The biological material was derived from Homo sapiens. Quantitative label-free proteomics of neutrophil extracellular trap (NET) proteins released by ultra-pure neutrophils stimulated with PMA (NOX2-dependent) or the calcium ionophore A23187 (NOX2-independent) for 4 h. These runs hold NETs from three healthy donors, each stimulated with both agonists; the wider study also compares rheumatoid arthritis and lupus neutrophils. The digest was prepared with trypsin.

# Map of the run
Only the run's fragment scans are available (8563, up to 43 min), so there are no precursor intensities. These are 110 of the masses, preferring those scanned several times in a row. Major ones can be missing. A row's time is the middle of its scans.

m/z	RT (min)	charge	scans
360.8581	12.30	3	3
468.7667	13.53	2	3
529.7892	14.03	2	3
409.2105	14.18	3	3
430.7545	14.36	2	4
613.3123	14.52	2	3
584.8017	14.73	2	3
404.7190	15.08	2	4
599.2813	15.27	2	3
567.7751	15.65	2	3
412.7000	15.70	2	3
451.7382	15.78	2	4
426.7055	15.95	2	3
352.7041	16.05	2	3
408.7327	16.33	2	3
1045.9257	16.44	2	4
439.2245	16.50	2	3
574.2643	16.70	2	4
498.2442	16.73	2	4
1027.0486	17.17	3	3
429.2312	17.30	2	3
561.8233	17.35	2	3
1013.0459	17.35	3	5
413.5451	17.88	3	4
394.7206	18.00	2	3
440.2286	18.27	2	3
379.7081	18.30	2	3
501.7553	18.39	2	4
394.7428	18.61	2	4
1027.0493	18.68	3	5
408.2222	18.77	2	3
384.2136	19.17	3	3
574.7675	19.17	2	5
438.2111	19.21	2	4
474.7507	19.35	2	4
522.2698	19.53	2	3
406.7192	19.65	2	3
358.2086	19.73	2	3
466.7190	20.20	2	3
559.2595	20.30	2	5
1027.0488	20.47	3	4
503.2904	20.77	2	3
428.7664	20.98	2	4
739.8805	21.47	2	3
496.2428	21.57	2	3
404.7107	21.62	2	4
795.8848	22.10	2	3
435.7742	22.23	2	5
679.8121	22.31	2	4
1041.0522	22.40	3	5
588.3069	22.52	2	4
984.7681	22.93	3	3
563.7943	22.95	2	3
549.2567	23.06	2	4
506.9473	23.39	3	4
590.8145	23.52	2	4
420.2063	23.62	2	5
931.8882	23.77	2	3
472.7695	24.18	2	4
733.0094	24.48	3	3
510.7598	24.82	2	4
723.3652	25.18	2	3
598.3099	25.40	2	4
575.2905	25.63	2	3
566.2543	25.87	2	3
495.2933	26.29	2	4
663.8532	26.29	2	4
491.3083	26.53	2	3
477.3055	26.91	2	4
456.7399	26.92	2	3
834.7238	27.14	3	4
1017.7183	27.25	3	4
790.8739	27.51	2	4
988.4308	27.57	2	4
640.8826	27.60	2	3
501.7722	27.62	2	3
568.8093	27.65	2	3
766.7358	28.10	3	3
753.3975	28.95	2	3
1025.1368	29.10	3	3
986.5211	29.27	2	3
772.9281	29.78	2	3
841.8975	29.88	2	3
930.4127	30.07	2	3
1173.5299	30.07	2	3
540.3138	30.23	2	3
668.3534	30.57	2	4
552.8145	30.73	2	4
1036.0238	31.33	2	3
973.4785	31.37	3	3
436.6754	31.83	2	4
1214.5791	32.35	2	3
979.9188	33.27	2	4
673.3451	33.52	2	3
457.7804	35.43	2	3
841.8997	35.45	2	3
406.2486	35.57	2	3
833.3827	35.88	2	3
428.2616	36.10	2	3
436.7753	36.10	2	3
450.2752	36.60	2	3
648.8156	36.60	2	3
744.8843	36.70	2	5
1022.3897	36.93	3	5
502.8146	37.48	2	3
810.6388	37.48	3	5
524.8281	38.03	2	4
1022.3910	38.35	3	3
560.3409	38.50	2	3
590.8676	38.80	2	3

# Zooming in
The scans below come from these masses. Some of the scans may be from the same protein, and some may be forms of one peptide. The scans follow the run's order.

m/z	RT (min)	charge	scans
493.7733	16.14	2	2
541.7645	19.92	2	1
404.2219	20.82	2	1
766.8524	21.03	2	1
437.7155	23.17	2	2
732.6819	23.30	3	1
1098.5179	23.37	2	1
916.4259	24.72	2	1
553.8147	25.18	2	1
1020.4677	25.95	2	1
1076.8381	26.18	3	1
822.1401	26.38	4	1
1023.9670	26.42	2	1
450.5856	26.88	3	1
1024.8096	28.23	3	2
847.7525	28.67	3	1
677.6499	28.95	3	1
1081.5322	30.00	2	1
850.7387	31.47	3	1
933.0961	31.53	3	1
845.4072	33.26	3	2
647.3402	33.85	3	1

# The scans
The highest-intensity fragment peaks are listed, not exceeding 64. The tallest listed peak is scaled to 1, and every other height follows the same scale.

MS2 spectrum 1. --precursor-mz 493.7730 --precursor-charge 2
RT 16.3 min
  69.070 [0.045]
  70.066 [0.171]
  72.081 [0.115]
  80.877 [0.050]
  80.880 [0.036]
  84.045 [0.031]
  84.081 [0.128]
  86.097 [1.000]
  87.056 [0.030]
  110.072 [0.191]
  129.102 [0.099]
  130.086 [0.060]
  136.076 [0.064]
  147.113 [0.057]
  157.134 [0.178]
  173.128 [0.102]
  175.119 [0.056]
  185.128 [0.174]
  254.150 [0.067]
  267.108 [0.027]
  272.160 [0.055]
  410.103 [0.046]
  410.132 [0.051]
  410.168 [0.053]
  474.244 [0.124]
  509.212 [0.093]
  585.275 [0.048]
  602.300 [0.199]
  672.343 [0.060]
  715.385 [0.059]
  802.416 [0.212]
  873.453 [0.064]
Best hit: LASIQNQGR (very strong, 99%)
From: Azurocidin (AZU1, P20160)
Annotation: imm(L/I) = 86.097, y7 = 802.416, y5 = 602.300, a2 = 157.134, b2 = 185.128, y4 = 474.244, b3-H2O = 254.150, y8 = 873.453, y6 = 715.385, y1 = 175.119, b3 = 272.160, y5-NH3 = 585.275, imm(Q-NH3) = 84.045, imm(N) = 87.056

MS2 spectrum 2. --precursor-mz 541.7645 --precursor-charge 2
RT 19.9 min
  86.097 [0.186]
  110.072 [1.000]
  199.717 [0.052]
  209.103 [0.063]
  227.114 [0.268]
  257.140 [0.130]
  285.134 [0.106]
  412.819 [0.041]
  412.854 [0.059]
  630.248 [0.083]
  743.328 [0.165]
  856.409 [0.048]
Best hit: HFC(cam)GGALIHA (strong, 85%)
From: Azurocidin (AZU1, P20160)
Annotation: imm(H) = 110.072, y2 = 227.114, imm(L/I) = 86.097, b7 = 743.328, a2 = 257.140, b2 = 285.134, b6 = 630.248, y2-H2O = 209.103, b8 = 856.409

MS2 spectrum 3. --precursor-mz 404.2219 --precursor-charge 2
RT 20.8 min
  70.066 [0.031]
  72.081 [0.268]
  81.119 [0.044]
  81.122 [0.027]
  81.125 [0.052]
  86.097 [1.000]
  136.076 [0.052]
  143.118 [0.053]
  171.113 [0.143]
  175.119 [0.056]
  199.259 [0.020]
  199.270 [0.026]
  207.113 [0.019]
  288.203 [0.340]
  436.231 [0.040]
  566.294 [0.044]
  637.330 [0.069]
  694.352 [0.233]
Best hit: LGAYDLR (very strong, 99%)
From: Azurocidin (AZU1, P20160)
Annotation: imm(L/I) = 86.097, y2 = 288.203, y6 = 694.352, b2 = 171.113, y5 = 637.330, y1 = 175.119, a2 = 143.118, imm(Y) = 136.076, y4 = 566.294

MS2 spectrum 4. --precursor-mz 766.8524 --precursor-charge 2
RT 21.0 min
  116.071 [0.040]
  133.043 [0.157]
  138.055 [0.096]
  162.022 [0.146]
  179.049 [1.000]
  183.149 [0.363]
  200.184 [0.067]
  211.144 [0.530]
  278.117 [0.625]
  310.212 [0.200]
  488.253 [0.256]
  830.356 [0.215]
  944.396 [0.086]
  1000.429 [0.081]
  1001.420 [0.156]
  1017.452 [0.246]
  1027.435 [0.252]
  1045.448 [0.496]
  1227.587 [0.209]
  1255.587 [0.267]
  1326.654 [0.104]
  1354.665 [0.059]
Best hit: RGGIC(cam)NGDGGTPLVC(cam) (strong, 90%)
From: Azurocidin (AZU1, P20160)
Annotation: y1 = 179.049, y2 = 278.117, int. PL = 211.144, b11 = 1045.448, int. PL-CO = 183.149, b13 = 1255.587, y4 = 488.253, b11-H2O = 1027.435, a11 = 1017.452, b8 = 830.356, a13 = 1227.587, int. PLV = 310.212, imm(C(cam)) = 133.043, a14 = 1326.654, b10 = 944.396, b14 = 1354.665

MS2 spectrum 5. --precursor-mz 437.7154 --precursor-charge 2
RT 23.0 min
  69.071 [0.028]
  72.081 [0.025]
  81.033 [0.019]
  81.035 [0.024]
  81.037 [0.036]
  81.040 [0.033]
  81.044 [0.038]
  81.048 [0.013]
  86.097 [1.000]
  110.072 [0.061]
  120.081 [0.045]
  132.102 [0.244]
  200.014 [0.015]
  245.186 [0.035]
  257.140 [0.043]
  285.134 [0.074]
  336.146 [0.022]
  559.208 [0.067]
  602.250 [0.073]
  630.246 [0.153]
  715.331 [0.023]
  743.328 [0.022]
Compared with scan 2, the neutral mass is about 208.10 Da lighter. Shared peaks include that scan's b2, b6 and b7.
Best hit: HFC(cam)GGALI (strong, 95%)
From: Azurocidin (AZU1, P20160) (or a close relative)
Annotation: imm(L/I) = 86.097, y1 = 132.102, b6 = 630.246, b2 = 285.134, a6 = 602.250, b5 = 559.208, imm(H) = 110.072, imm(F) = 120.081, a2 = 257.140, y2 = 245.186, a7 = 715.331, b7 = 743.328

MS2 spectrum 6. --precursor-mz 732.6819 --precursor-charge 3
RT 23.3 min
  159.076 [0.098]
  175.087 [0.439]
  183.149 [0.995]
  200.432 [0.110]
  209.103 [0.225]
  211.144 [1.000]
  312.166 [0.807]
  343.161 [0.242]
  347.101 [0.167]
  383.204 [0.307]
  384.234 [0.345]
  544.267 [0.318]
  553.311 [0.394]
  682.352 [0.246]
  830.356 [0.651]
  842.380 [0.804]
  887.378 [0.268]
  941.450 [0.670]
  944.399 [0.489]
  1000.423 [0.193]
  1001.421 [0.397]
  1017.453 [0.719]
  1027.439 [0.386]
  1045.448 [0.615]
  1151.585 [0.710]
Compared with scan 4, this peptide measures about 663.33 Da heavier. Recurring here: that scan's b8, b10 and b11. Moved by the same mass: scan 4's y1 to 842.380 (y8 here), y2 to 941.450 (y9 here), y4 to 1151.585 (y11 here).
Best hit: RGGIC(cam)NGDGGTPLVC(cam)EGLAHGV (very strong, 99%)
From: Azurocidin (AZU1, P20160)
Annotation: int. PL = 211.144, int. PL-CO = 183.149, y3 = 312.166, y8 = 842.380, a11 = 1017.453, y11 = 1151.585, y9 = 941.450, b8 = 830.356, b11 = 1045.448, b10 = 944.399, y6 = 553.311, b11-H2O = 1027.439, b4 = 384.234, b5 = 544.267, y4 = 383.204, b9 = 887.378, y7 = 682.352, int. AH = 209.103, int. C(cam)EG = 347.101, int. GT = 159.076

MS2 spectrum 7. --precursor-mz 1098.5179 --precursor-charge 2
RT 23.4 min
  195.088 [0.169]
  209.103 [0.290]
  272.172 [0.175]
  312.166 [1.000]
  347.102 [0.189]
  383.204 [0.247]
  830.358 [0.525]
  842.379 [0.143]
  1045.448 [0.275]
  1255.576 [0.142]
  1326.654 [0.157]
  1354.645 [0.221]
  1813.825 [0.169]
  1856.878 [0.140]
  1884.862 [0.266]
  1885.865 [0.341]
Same neutral mass as scan 6, at another charge and at about the same time. Recurring here: scan 6's b8, b11, y3, y4 and y8.
Best hit: RGGIC(cam)NGDGGTPLVC(cam)EGLAHGV (strong, 90%)
From: Azurocidin (AZU1, P20160)
Annotation: y3 = 312.166, b8 = 830.358, b19+i = 1885.865, int. AH = 209.103, b11 = 1045.448, b19 = 1884.862, y4 = 383.204, b14 = 1354.645, int. C(cam)EG = 347.102, b18 = 1813.825, int. HG = 195.088, a14 = 1326.654, y8 = 842.379, b13 = 1255.576, a19 = 1856.878

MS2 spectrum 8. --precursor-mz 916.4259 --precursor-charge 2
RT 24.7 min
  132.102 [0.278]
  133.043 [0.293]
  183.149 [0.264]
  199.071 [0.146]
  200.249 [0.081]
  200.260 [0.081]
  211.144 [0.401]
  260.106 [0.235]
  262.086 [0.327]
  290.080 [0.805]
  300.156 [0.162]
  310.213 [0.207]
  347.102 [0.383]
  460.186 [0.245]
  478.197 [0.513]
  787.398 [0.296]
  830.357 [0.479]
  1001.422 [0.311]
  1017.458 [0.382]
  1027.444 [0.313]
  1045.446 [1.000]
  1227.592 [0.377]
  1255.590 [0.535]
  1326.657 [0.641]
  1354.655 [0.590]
Compared with scan 4, this peptide measures about 299.15 Da heavier. Shared peaks include scan 4's b8, b11, b13 and b14. Shifted by that mass: that scan's y1 to 478.197 (y4 here), y4 to 787.398 (y7 here).
Best hit: RGGIC(cam)NGDGGTPLVC(cam)EGL (strong, 90%)
From: Azurocidin (AZU1, P20160)
Annotation: b11 = 1045.446, int. C(cam)E = 290.080, a14 = 1326.657, b14 = 1354.655, b13 = 1255.590, y4 = 478.197, b8 = 830.357, int. PL = 211.144, int. C(cam)EG = 347.102, a11 = 1017.458, a13 = 1227.592, int. C(cam)E-CO = 262.086, b11-H2O = 1027.444, y7 = 787.398, imm(C(cam)) = 133.043, y1 = 132.102, int. PL-CO = 183.149, y4-H2O = 460.186, int. VC(cam) = 260.106, int. PLV = 310.213, y3-H2O = 300.156

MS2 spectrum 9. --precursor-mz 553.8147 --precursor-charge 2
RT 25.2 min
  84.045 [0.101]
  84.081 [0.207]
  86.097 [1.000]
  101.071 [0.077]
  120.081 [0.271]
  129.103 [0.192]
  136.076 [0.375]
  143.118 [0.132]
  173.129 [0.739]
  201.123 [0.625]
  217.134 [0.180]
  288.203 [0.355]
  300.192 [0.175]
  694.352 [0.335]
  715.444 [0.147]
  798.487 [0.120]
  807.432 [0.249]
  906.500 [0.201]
Best hit: TVVLGAYDLR (strong, 85%)
From: Azurocidin (AZU1, P20160)
Annotation: imm(L/I) = 86.097, a2 = 173.129, b2 = 201.123, imm(Y) = 136.076, y2 = 288.203, y6 = 694.352, y7 = 807.432, y8 = 906.500, b3 = 300.192

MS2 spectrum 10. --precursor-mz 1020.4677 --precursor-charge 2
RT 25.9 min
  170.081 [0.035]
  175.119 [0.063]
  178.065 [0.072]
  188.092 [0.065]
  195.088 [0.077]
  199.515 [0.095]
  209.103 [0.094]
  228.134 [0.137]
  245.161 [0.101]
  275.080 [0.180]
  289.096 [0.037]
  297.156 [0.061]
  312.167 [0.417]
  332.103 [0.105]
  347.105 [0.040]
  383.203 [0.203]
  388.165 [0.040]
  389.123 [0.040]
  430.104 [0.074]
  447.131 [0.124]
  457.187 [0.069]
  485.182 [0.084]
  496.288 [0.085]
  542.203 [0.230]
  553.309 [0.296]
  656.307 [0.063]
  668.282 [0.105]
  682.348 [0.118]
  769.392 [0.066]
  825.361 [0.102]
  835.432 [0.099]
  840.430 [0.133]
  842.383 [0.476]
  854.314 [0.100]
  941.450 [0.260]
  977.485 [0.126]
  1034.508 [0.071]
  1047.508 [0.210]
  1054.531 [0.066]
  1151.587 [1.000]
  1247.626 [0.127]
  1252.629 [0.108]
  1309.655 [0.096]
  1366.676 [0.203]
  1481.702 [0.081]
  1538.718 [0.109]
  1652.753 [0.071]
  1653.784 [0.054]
Relative to scan 7, this peptide measures about 156.10 Da lighter. Recurring here: scan 7's y3, y4 and y8.
Best hit: GGIC(cam)NGDGGTPLVC(cam)EGLAHGV (very strong, 99%)
From: Azurocidin (AZU1, P20160)
Annotation: y11 = 1151.587, y8 = 842.383, y3 = 312.167, y6 = 553.309, y9 = 941.450, b6-NH3 = 542.203, y4 = 383.203, y14 = 1366.676, int. C(cam)N = 275.080, b3 = 228.134, int. C(cam)NGD = 447.131, y7 = 682.348, y16 = 1538.718, y12 = 1252.629, int. C(cam)NG = 332.103, y13 = 1309.655, int. AH = 209.103, y5 = 496.288, b5-NH3 = 485.182, y15 = 1481.702, int. HG = 195.088, y17 = 1652.753, y10 = 1054.531, int. PLVC(cam)EG = 656.307, b4 = 388.165

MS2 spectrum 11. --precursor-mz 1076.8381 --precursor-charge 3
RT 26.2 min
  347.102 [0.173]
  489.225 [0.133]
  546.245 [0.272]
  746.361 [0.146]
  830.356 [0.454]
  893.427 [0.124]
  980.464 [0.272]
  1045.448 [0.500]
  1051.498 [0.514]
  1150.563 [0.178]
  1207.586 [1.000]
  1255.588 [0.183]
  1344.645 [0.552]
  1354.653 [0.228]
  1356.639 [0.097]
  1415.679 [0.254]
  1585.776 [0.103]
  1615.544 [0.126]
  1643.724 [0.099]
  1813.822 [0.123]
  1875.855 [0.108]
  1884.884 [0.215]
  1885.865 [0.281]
Relative to scan 6, the neutral mass is about 1032.47 Da heavier. The peaks in common include that scan's b8 and b11. Shifted by that mass: scan 6's y3 to 1344.645 (y13 here), y4 to 1415.679 (y14 here), y6 to 1585.776 (y16 here).
Best hit: RGGIC(cam)NGDGGTPLVC(cam)EGLAHGVASFSLGPC(cam)GR (strong, 90%)
From: Azurocidin (AZU1, P20160)
Annotation: y12 = 1207.586, y13 = 1344.645, y10 = 1051.498, b11 = 1045.448, b8 = 830.356, y9 = 980.464, y5 = 546.245, y14 = 1415.679, b14 = 1354.653, b19 = 1884.884, b13 = 1255.588, y11 = 1150.563, int. C(cam)EG = 347.102, y7 = 746.361, y4 = 489.225, y8 = 893.427, b18 = 1813.822, y16 = 1585.776, b16 = 1643.724

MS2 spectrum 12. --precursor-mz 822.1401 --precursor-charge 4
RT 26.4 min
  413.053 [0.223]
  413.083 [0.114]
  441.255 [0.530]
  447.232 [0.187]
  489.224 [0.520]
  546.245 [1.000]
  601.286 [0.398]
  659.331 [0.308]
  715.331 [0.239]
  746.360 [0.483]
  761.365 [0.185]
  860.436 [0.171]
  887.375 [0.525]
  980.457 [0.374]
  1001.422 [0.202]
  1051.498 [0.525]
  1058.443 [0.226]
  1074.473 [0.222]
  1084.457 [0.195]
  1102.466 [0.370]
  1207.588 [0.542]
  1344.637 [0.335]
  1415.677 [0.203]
Best hit: (cam)-RGGIC(cam)NGDGGTPLVC(cam)EGLAHGVASFSLGPC(cam)GR (weak, 40%)
From: Azurocidin (AZU1, P20160), if the peptide is right
Annotation: y5 = 546.245, y12 = 1207.588, b4 = 441.255, b8 = 887.375, y10 = 1051.498, y4 = 489.224, y7 = 746.360, b5 = 601.286, y9 = 980.457, b11 = 1102.466, y13 = 1344.637, y6 = 659.331, b6 = 715.331, a11 = 1074.473, y14 = 1415.677, b10 = 1001.422, b11-H2O = 1084.457

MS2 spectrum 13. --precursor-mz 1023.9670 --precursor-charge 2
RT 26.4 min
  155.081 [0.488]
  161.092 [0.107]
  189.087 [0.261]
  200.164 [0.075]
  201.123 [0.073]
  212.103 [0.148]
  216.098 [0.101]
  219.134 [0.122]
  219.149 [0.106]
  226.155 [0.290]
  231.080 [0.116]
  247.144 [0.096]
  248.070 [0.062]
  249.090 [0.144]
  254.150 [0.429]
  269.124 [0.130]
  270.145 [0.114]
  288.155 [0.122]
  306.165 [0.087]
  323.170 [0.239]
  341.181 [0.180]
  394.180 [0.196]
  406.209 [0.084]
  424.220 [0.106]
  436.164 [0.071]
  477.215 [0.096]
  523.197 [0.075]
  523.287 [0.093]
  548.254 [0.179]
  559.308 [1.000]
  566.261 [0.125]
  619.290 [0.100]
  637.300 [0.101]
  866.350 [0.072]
Best hit: FVM(ox)TAASC(cam)FQSQNPGVSTV (strong, 90%)
From: Azurocidin (AZU1, P20160)
Annotation: y6 = 559.308, int. PG = 155.081, int. PGV = 254.150, int. ST = 189.087, b3 = 394.180, int. PGVS = 341.181, b5-H2O = 548.254, int. NP = 212.103, int. M(ox)T = 249.090, int. NPG = 269.124, b5 = 566.261, y3-H2O = 288.155, y2 = 219.134, int. M(ox)T-H2O = 231.080, int. ST-CO = 161.092, a2 = 219.149, b6 = 637.300, int. QS = 216.098, b6-H2O = 619.290, b4-H2O = 477.215, b2 = 247.144, y3 = 306.165, int. SC(cam)FQ = 523.197, y2-H2O = 201.123, b8-H2O = 866.350, int. C(cam)FQ = 436.164, int. SC(cam) = 248.070

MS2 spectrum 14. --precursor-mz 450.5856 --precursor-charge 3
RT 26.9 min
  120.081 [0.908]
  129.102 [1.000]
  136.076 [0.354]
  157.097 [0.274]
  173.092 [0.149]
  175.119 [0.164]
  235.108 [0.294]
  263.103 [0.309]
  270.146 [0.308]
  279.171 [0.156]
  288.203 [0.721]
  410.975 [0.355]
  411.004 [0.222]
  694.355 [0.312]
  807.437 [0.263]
Compared with scan 9, this peptide measures about 243.12 Da heavier. Shared peaks include that scan's y2, y6 and y7.
Best hit: GVSTVVLGAYDLR (strong, 90%)
From: Azurocidin (AZU1, P20160)
Annotation: a2 = 129.102, y2 = 288.203, imm(Y) = 136.076, y6 = 694.355, int. AY = 235.108, b2 = 157.097, y7 = 807.437, y1 = 175.119

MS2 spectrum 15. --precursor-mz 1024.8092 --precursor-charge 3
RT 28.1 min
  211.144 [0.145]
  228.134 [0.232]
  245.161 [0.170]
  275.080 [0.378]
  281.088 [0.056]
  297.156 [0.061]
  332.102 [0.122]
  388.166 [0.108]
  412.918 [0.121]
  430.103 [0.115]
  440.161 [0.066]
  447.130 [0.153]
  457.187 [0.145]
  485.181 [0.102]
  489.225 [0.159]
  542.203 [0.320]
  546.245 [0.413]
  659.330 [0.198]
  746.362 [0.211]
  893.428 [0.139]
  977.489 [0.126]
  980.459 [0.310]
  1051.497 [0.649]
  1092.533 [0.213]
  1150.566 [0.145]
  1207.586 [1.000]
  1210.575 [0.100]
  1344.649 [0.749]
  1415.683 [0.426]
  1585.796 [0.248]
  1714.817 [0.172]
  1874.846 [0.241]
Relative to scan 11, this peptide measures about 156.09 Da lighter. Recurring here: that scan's y8, y9, y10, y11, y12, y13, y14 and y16.
Best hit: GGIC(cam)NGDGGTPLVC(cam)EGLAHGVASFSLGPC(cam)GR (very strong, 99%)
From: Azurocidin (AZU1, P20160)
Annotation: y12 = 1207.586, y13 = 1344.649, y10 = 1051.497, y14 = 1415.683, y5 = 546.245, int. C(cam)N = 275.080, b6-NH3 = 542.203, y9 = 980.459, y16 = 1585.796, y18 = 1874.846, b3 = 228.134, y21(2+) = 1092.533, y7 = 746.362, y6 = 659.330, y17 = 1714.817, y4 = 489.225, int. C(cam)NGD = 447.130, int. PL = 211.144, y11 = 1150.566, y8 = 893.428, int. C(cam)NG = 332.102, b4 = 388.166, b5-NH3 = 485.181

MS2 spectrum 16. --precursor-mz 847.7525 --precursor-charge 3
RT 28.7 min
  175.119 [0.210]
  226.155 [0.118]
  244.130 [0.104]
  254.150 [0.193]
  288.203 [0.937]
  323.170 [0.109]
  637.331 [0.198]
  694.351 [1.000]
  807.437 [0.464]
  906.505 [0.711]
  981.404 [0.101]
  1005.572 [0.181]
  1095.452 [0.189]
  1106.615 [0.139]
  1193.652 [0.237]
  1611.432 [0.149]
Relative to scan 14, the neutral mass is about 1191.50 Da heavier. The peaks in common include scan 14's y1, y2, y6 and y7.
Best hit: TAASC(cam)FQSQNPGVSTVVLGAYDLR (very strong, 99%)
From: Azurocidin (AZU1, P20160)
Annotation: y6 = 694.351, y2 = 288.203, y8 = 906.505, y7 = 807.437, y11 = 1193.652, y1 = 175.119, y5 = 637.331, int. PGV = 254.150, b10 = 1095.452, y9 = 1005.572, y10 = 1106.615, b3 = 244.130, b9 = 981.404

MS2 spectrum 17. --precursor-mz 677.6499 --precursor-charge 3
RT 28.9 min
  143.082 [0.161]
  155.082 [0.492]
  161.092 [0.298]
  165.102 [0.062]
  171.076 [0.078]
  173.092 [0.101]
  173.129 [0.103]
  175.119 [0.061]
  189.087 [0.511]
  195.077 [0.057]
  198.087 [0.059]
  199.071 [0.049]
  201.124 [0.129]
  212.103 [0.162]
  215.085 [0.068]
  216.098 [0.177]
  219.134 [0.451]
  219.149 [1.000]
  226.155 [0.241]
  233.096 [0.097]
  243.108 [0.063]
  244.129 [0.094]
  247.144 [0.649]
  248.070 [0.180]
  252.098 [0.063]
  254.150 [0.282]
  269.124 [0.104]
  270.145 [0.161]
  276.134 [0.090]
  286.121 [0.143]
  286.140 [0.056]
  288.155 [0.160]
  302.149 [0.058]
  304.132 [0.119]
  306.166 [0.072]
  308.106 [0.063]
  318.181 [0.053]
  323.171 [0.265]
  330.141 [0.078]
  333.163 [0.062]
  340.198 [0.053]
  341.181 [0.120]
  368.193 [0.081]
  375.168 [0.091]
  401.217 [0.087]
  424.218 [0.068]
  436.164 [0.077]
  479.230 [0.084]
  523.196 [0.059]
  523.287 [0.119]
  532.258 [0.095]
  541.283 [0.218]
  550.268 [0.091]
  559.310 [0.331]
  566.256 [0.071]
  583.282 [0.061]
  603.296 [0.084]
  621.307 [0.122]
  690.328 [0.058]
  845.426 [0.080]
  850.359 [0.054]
Relative to scan 13, this peptide measures about 15.99 Da lighter. Shared peaks include scan 13's b2, y2, y3 and y6. Moved by the same mass: scan 13's b5 to 550.268, b6 to 621.307.
Best hit: FVMTAASC(cam)FQSQNPGVSTV (strong, 90%)
From: Azurocidin (AZU1, P20160)
Annotation: a2 = 219.149, b2 = 247.144, y2 = 219.134, y6 = 559.310, int. PGV = 254.150, y3-H2O = 288.155, int. MTA-H2O = 286.121, y2-H2O = 201.124, b6 = 621.307, int. PGVS = 341.181, int. MTA = 304.132, int. NPG = 269.124, b5-H2O = 532.258, int. TAA = 244.129, int. MTAA = 375.168, b5 = 550.268, b4 = 479.230, b6-H2O = 603.296, int. NPGV = 368.193, int. SQN = 330.141, int. C(cam)FQ = 436.164, y3 = 306.166, int. SC(cam)FQ = 523.196, b7-H2O = 690.328, b8-H2O = 850.359

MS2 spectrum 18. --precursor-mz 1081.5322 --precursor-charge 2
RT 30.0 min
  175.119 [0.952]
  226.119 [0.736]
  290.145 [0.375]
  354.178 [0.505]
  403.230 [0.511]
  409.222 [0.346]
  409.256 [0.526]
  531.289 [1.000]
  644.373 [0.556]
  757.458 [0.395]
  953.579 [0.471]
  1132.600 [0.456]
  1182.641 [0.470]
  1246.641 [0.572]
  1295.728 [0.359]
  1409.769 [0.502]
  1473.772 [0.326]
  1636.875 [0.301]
Best hit: GYDPQQNLNDLM(ox)LLQLDR (very strong, 99%)
From: Azurocidin (AZU1, P20160)
Annotation: y4 = 531.289, y1 = 175.119, int. PQ = 226.119, y10 = 1246.641, y5 = 644.373, y3 = 403.230, int. PQQ = 354.178, y12-CH4SO = 1409.769, y8-CH4SO = 953.579, y10-CH4SO = 1182.641, y9 = 1132.600, y6 = 757.458, y2 = 290.145, y11-CH4SO = 1295.728, y12 = 1473.772

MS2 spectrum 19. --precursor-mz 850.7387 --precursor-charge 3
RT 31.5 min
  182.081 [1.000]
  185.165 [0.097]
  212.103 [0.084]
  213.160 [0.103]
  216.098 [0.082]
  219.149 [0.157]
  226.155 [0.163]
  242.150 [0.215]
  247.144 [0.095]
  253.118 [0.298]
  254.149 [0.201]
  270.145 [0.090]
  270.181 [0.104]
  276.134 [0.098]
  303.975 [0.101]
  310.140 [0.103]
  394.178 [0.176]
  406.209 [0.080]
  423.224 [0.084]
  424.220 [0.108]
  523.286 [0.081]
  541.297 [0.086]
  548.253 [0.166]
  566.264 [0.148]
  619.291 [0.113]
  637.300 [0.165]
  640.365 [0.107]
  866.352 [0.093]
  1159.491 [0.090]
Relative to scan 13, the neutral mass is about 503.27 Da heavier. Shared peaks include that scan's b2, b3, b5 and b6.
Best hit: FVM(ox)TAASC(cam)FQSQNPGVSTVVLGAY (strong, 90%)
From: Azurocidin (AZU1, P20160)
Annotation: y1 = 182.081, y2 = 253.118, int. LGA = 242.150, int. PGV = 254.149, b3 = 394.178, b5-H2O = 548.253, b6 = 637.300, a2 = 219.149, b5 = 566.264, b6-H2O = 619.291, int. VLG = 270.181, int. VL = 213.160, y3 = 310.140, int. FQ = 276.134, int. VL-CO = 185.165, b2 = 247.144, b8-H2O = 866.352, b10 = 1159.491, int. PGVSTV = 541.297, y4 = 423.224, int. NP = 212.103, int. QS = 216.098

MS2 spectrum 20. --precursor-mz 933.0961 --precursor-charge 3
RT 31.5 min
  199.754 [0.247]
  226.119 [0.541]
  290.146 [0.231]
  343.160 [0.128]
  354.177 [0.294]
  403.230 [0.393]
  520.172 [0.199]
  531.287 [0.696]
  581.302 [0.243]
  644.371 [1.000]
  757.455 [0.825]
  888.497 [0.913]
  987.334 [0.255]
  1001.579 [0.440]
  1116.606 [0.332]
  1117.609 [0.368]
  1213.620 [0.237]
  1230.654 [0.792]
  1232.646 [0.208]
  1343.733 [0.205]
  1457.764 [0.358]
Against scan 18, this peptide measures about 635.22 Da heavier. Shared peaks include scan 18's y2, y3, y4, y5 and y6.
Best hit: SSM(ox)SENGYDPQQNLNDLMLLQLDR (very strong, 99%)
From: Azurocidin (AZU1, P20160)
Annotation: y5 = 644.371, y7 = 888.497, y6 = 757.455, y10 = 1230.654, y4 = 531.287, int. PQ = 226.119, y8 = 1001.579, y3 = 403.230, y9+i = 1117.609, y12 = 1457.764, y9 = 1116.606, int. PQQ = 354.177, b9 = 987.334, int. PQQNL = 581.302, y10-NH3 = 1213.620, y2 = 290.146, y11 = 1343.733, b5-H2O = 520.172, int. LND = 343.160

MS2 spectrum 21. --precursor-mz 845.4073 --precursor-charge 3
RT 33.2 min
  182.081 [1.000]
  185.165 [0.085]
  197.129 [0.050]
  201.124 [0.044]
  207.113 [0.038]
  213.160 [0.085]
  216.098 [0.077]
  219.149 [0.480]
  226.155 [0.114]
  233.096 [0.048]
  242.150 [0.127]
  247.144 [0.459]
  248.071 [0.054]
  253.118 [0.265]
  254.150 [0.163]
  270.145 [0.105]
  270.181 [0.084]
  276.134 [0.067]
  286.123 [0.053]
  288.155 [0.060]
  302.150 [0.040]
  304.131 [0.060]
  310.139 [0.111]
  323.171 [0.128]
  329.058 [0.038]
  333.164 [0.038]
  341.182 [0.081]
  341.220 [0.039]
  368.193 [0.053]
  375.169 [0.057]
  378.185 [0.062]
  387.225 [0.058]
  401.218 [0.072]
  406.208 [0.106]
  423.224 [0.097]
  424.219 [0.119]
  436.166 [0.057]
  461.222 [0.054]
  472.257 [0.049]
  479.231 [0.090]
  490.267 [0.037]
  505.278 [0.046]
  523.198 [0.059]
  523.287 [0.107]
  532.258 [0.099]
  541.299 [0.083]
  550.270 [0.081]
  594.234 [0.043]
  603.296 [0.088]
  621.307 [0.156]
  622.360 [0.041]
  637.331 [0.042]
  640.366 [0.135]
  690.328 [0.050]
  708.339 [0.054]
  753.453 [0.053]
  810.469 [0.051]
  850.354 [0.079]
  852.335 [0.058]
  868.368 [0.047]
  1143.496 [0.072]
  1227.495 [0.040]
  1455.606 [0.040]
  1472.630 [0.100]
Relative to scan 19, this peptide measures about 15.99 Da lighter. Recurring here: scan 19's b2, y1, y2, y3 and y4. Shifted by that mass: scan 19's b3 to 378.185, b5 to 550.270, b6 to 621.307, b10 to 1143.496.
Best hit: FVMTAASC(cam)FQSQNPGVSTVVLGAY (very strong, 99%)
From: Azurocidin (AZU1, P20160)
Annotation: y1 = 182.081, a2 = 219.149, b2 = 247.144, y2 = 253.118, int. PGV = 254.150, b6 = 621.307, int. LGA = 242.150, y3 = 310.139, int. VST-H2O = 270.145, b13 = 1472.630, b5-H2O = 532.258, y4 = 423.224, b4 = 479.231, b6-H2O = 603.296, int. VL = 213.160, int. VL-CO = 185.165, int. VLG = 270.181, int. PGVSTV = 541.299, int. PGVS = 341.182, b5 = 550.270, b8-H2O = 850.354, int. QS = 216.098, b10 = 1143.496, int. FQ = 276.134, b3 = 378.185, int. MTA = 304.131, int. VST = 288.155, int. SC(cam)FQ = 523.198, int. VSTV = 387.225, int. MTAA = 375.169, int. C(cam)FQ = 436.166, b4-H2O = 461.222, int. SC(cam) = 248.071, b7 = 708.339, int. NPGV = 368.193, int. MTA-H2O = 286.123, b7-H2O = 690.328, int. MT = 233.096, b8 = 868.368, int. TV = 201.124, b13-NH3 = 1455.606, int. VLGA = 341.220

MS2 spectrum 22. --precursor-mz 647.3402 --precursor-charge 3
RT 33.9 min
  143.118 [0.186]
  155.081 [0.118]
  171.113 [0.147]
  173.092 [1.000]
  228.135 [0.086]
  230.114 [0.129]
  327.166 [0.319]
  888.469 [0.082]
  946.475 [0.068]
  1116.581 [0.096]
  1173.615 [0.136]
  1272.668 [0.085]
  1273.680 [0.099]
Best hit: VALFRDWIDGVLNNPGPG (strong, 90%)
From: Azurocidin (AZU1, P20160)
Annotation: y2 = 173.092, y4 = 327.166, a2 = 143.118, b2 = 171.113, b10 = 1173.615, y3 = 230.114, y2-H2O = 155.081, b11+i = 1273.680, b9 = 1116.581, int. LN = 228.135, b11 = 1272.668, b7 = 888.469

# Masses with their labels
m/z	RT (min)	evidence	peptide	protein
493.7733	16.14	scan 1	LASIQNQGR	AZU1
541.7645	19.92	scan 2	HFC(cam)GGALIHA	AZU1
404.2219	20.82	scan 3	LGAYDLR	AZU1
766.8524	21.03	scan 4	RGGIC(cam)NGDGGTPLVC(cam)	AZU1
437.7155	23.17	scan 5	HFC(cam)GGALI	AZU1 (or a close relative)
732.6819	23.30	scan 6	RGGIC(cam)NGDGGTPLVC(cam)EGLAHGV	AZU1
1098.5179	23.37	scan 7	RGGIC(cam)NGDGGTPLVC(cam)EGLAHGV	AZU1
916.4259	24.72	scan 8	RGGIC(cam)NGDGGTPLVC(cam)EGL	AZU1
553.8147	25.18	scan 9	TVVLGAYDLR	AZU1
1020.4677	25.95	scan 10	GGIC(cam)NGDGGTPLVC(cam)EGLAHGV	AZU1
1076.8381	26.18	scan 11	RGGIC(cam)NGDGGTPLVC(cam)EGLAHGVASFSLGPC(cam)GR	AZU1
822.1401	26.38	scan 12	(cam)-RGGIC(cam)NGDGGTPLVC(cam)EGLAHGVASFSLGPC(cam)GR (only a guess)	AZU1, if the peptide is right
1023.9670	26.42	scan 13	FVM(ox)TAASC(cam)FQSQNPGVSTV	AZU1
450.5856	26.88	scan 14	GVSTVVLGAYDLR	AZU1
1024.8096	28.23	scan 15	GGIC(cam)NGDGGTPLVC(cam)EGLAHGVASFSLGPC(cam)GR	AZU1
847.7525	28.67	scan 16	TAASC(cam)FQSQNPGVSTVVLGAYDLR	AZU1
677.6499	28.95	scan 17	FVMTAASC(cam)FQSQNPGVSTV	AZU1
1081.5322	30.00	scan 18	GYDPQQNLNDLM(ox)LLQLDR	AZU1
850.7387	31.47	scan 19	FVM(ox)TAASC(cam)FQSQNPGVSTVVLGAY	AZU1
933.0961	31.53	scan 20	SSM(ox)SENGYDPQQNLNDLMLLQLDR	AZU1
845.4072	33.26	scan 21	FVMTAASC(cam)FQSQNPGVSTVVLGAY	AZU1
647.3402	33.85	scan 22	VALFRDWIDGVLNNPGPG	AZU1

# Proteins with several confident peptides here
- Scans 1, 2, 3, 4, 5, 6, 7, 8, 9, 10, 11, 13, 14, 15, 16, 17, 18, 19, 20, 21 and 22: 18 peptides of Azurocidin (AZU1, P20160). These scans cover residues 41-59, 61-87, 100-123, 193-224 and 232-249 of its 251 residues. 1 of the peptides could also come from a close relative. Scan 12 may belong here too.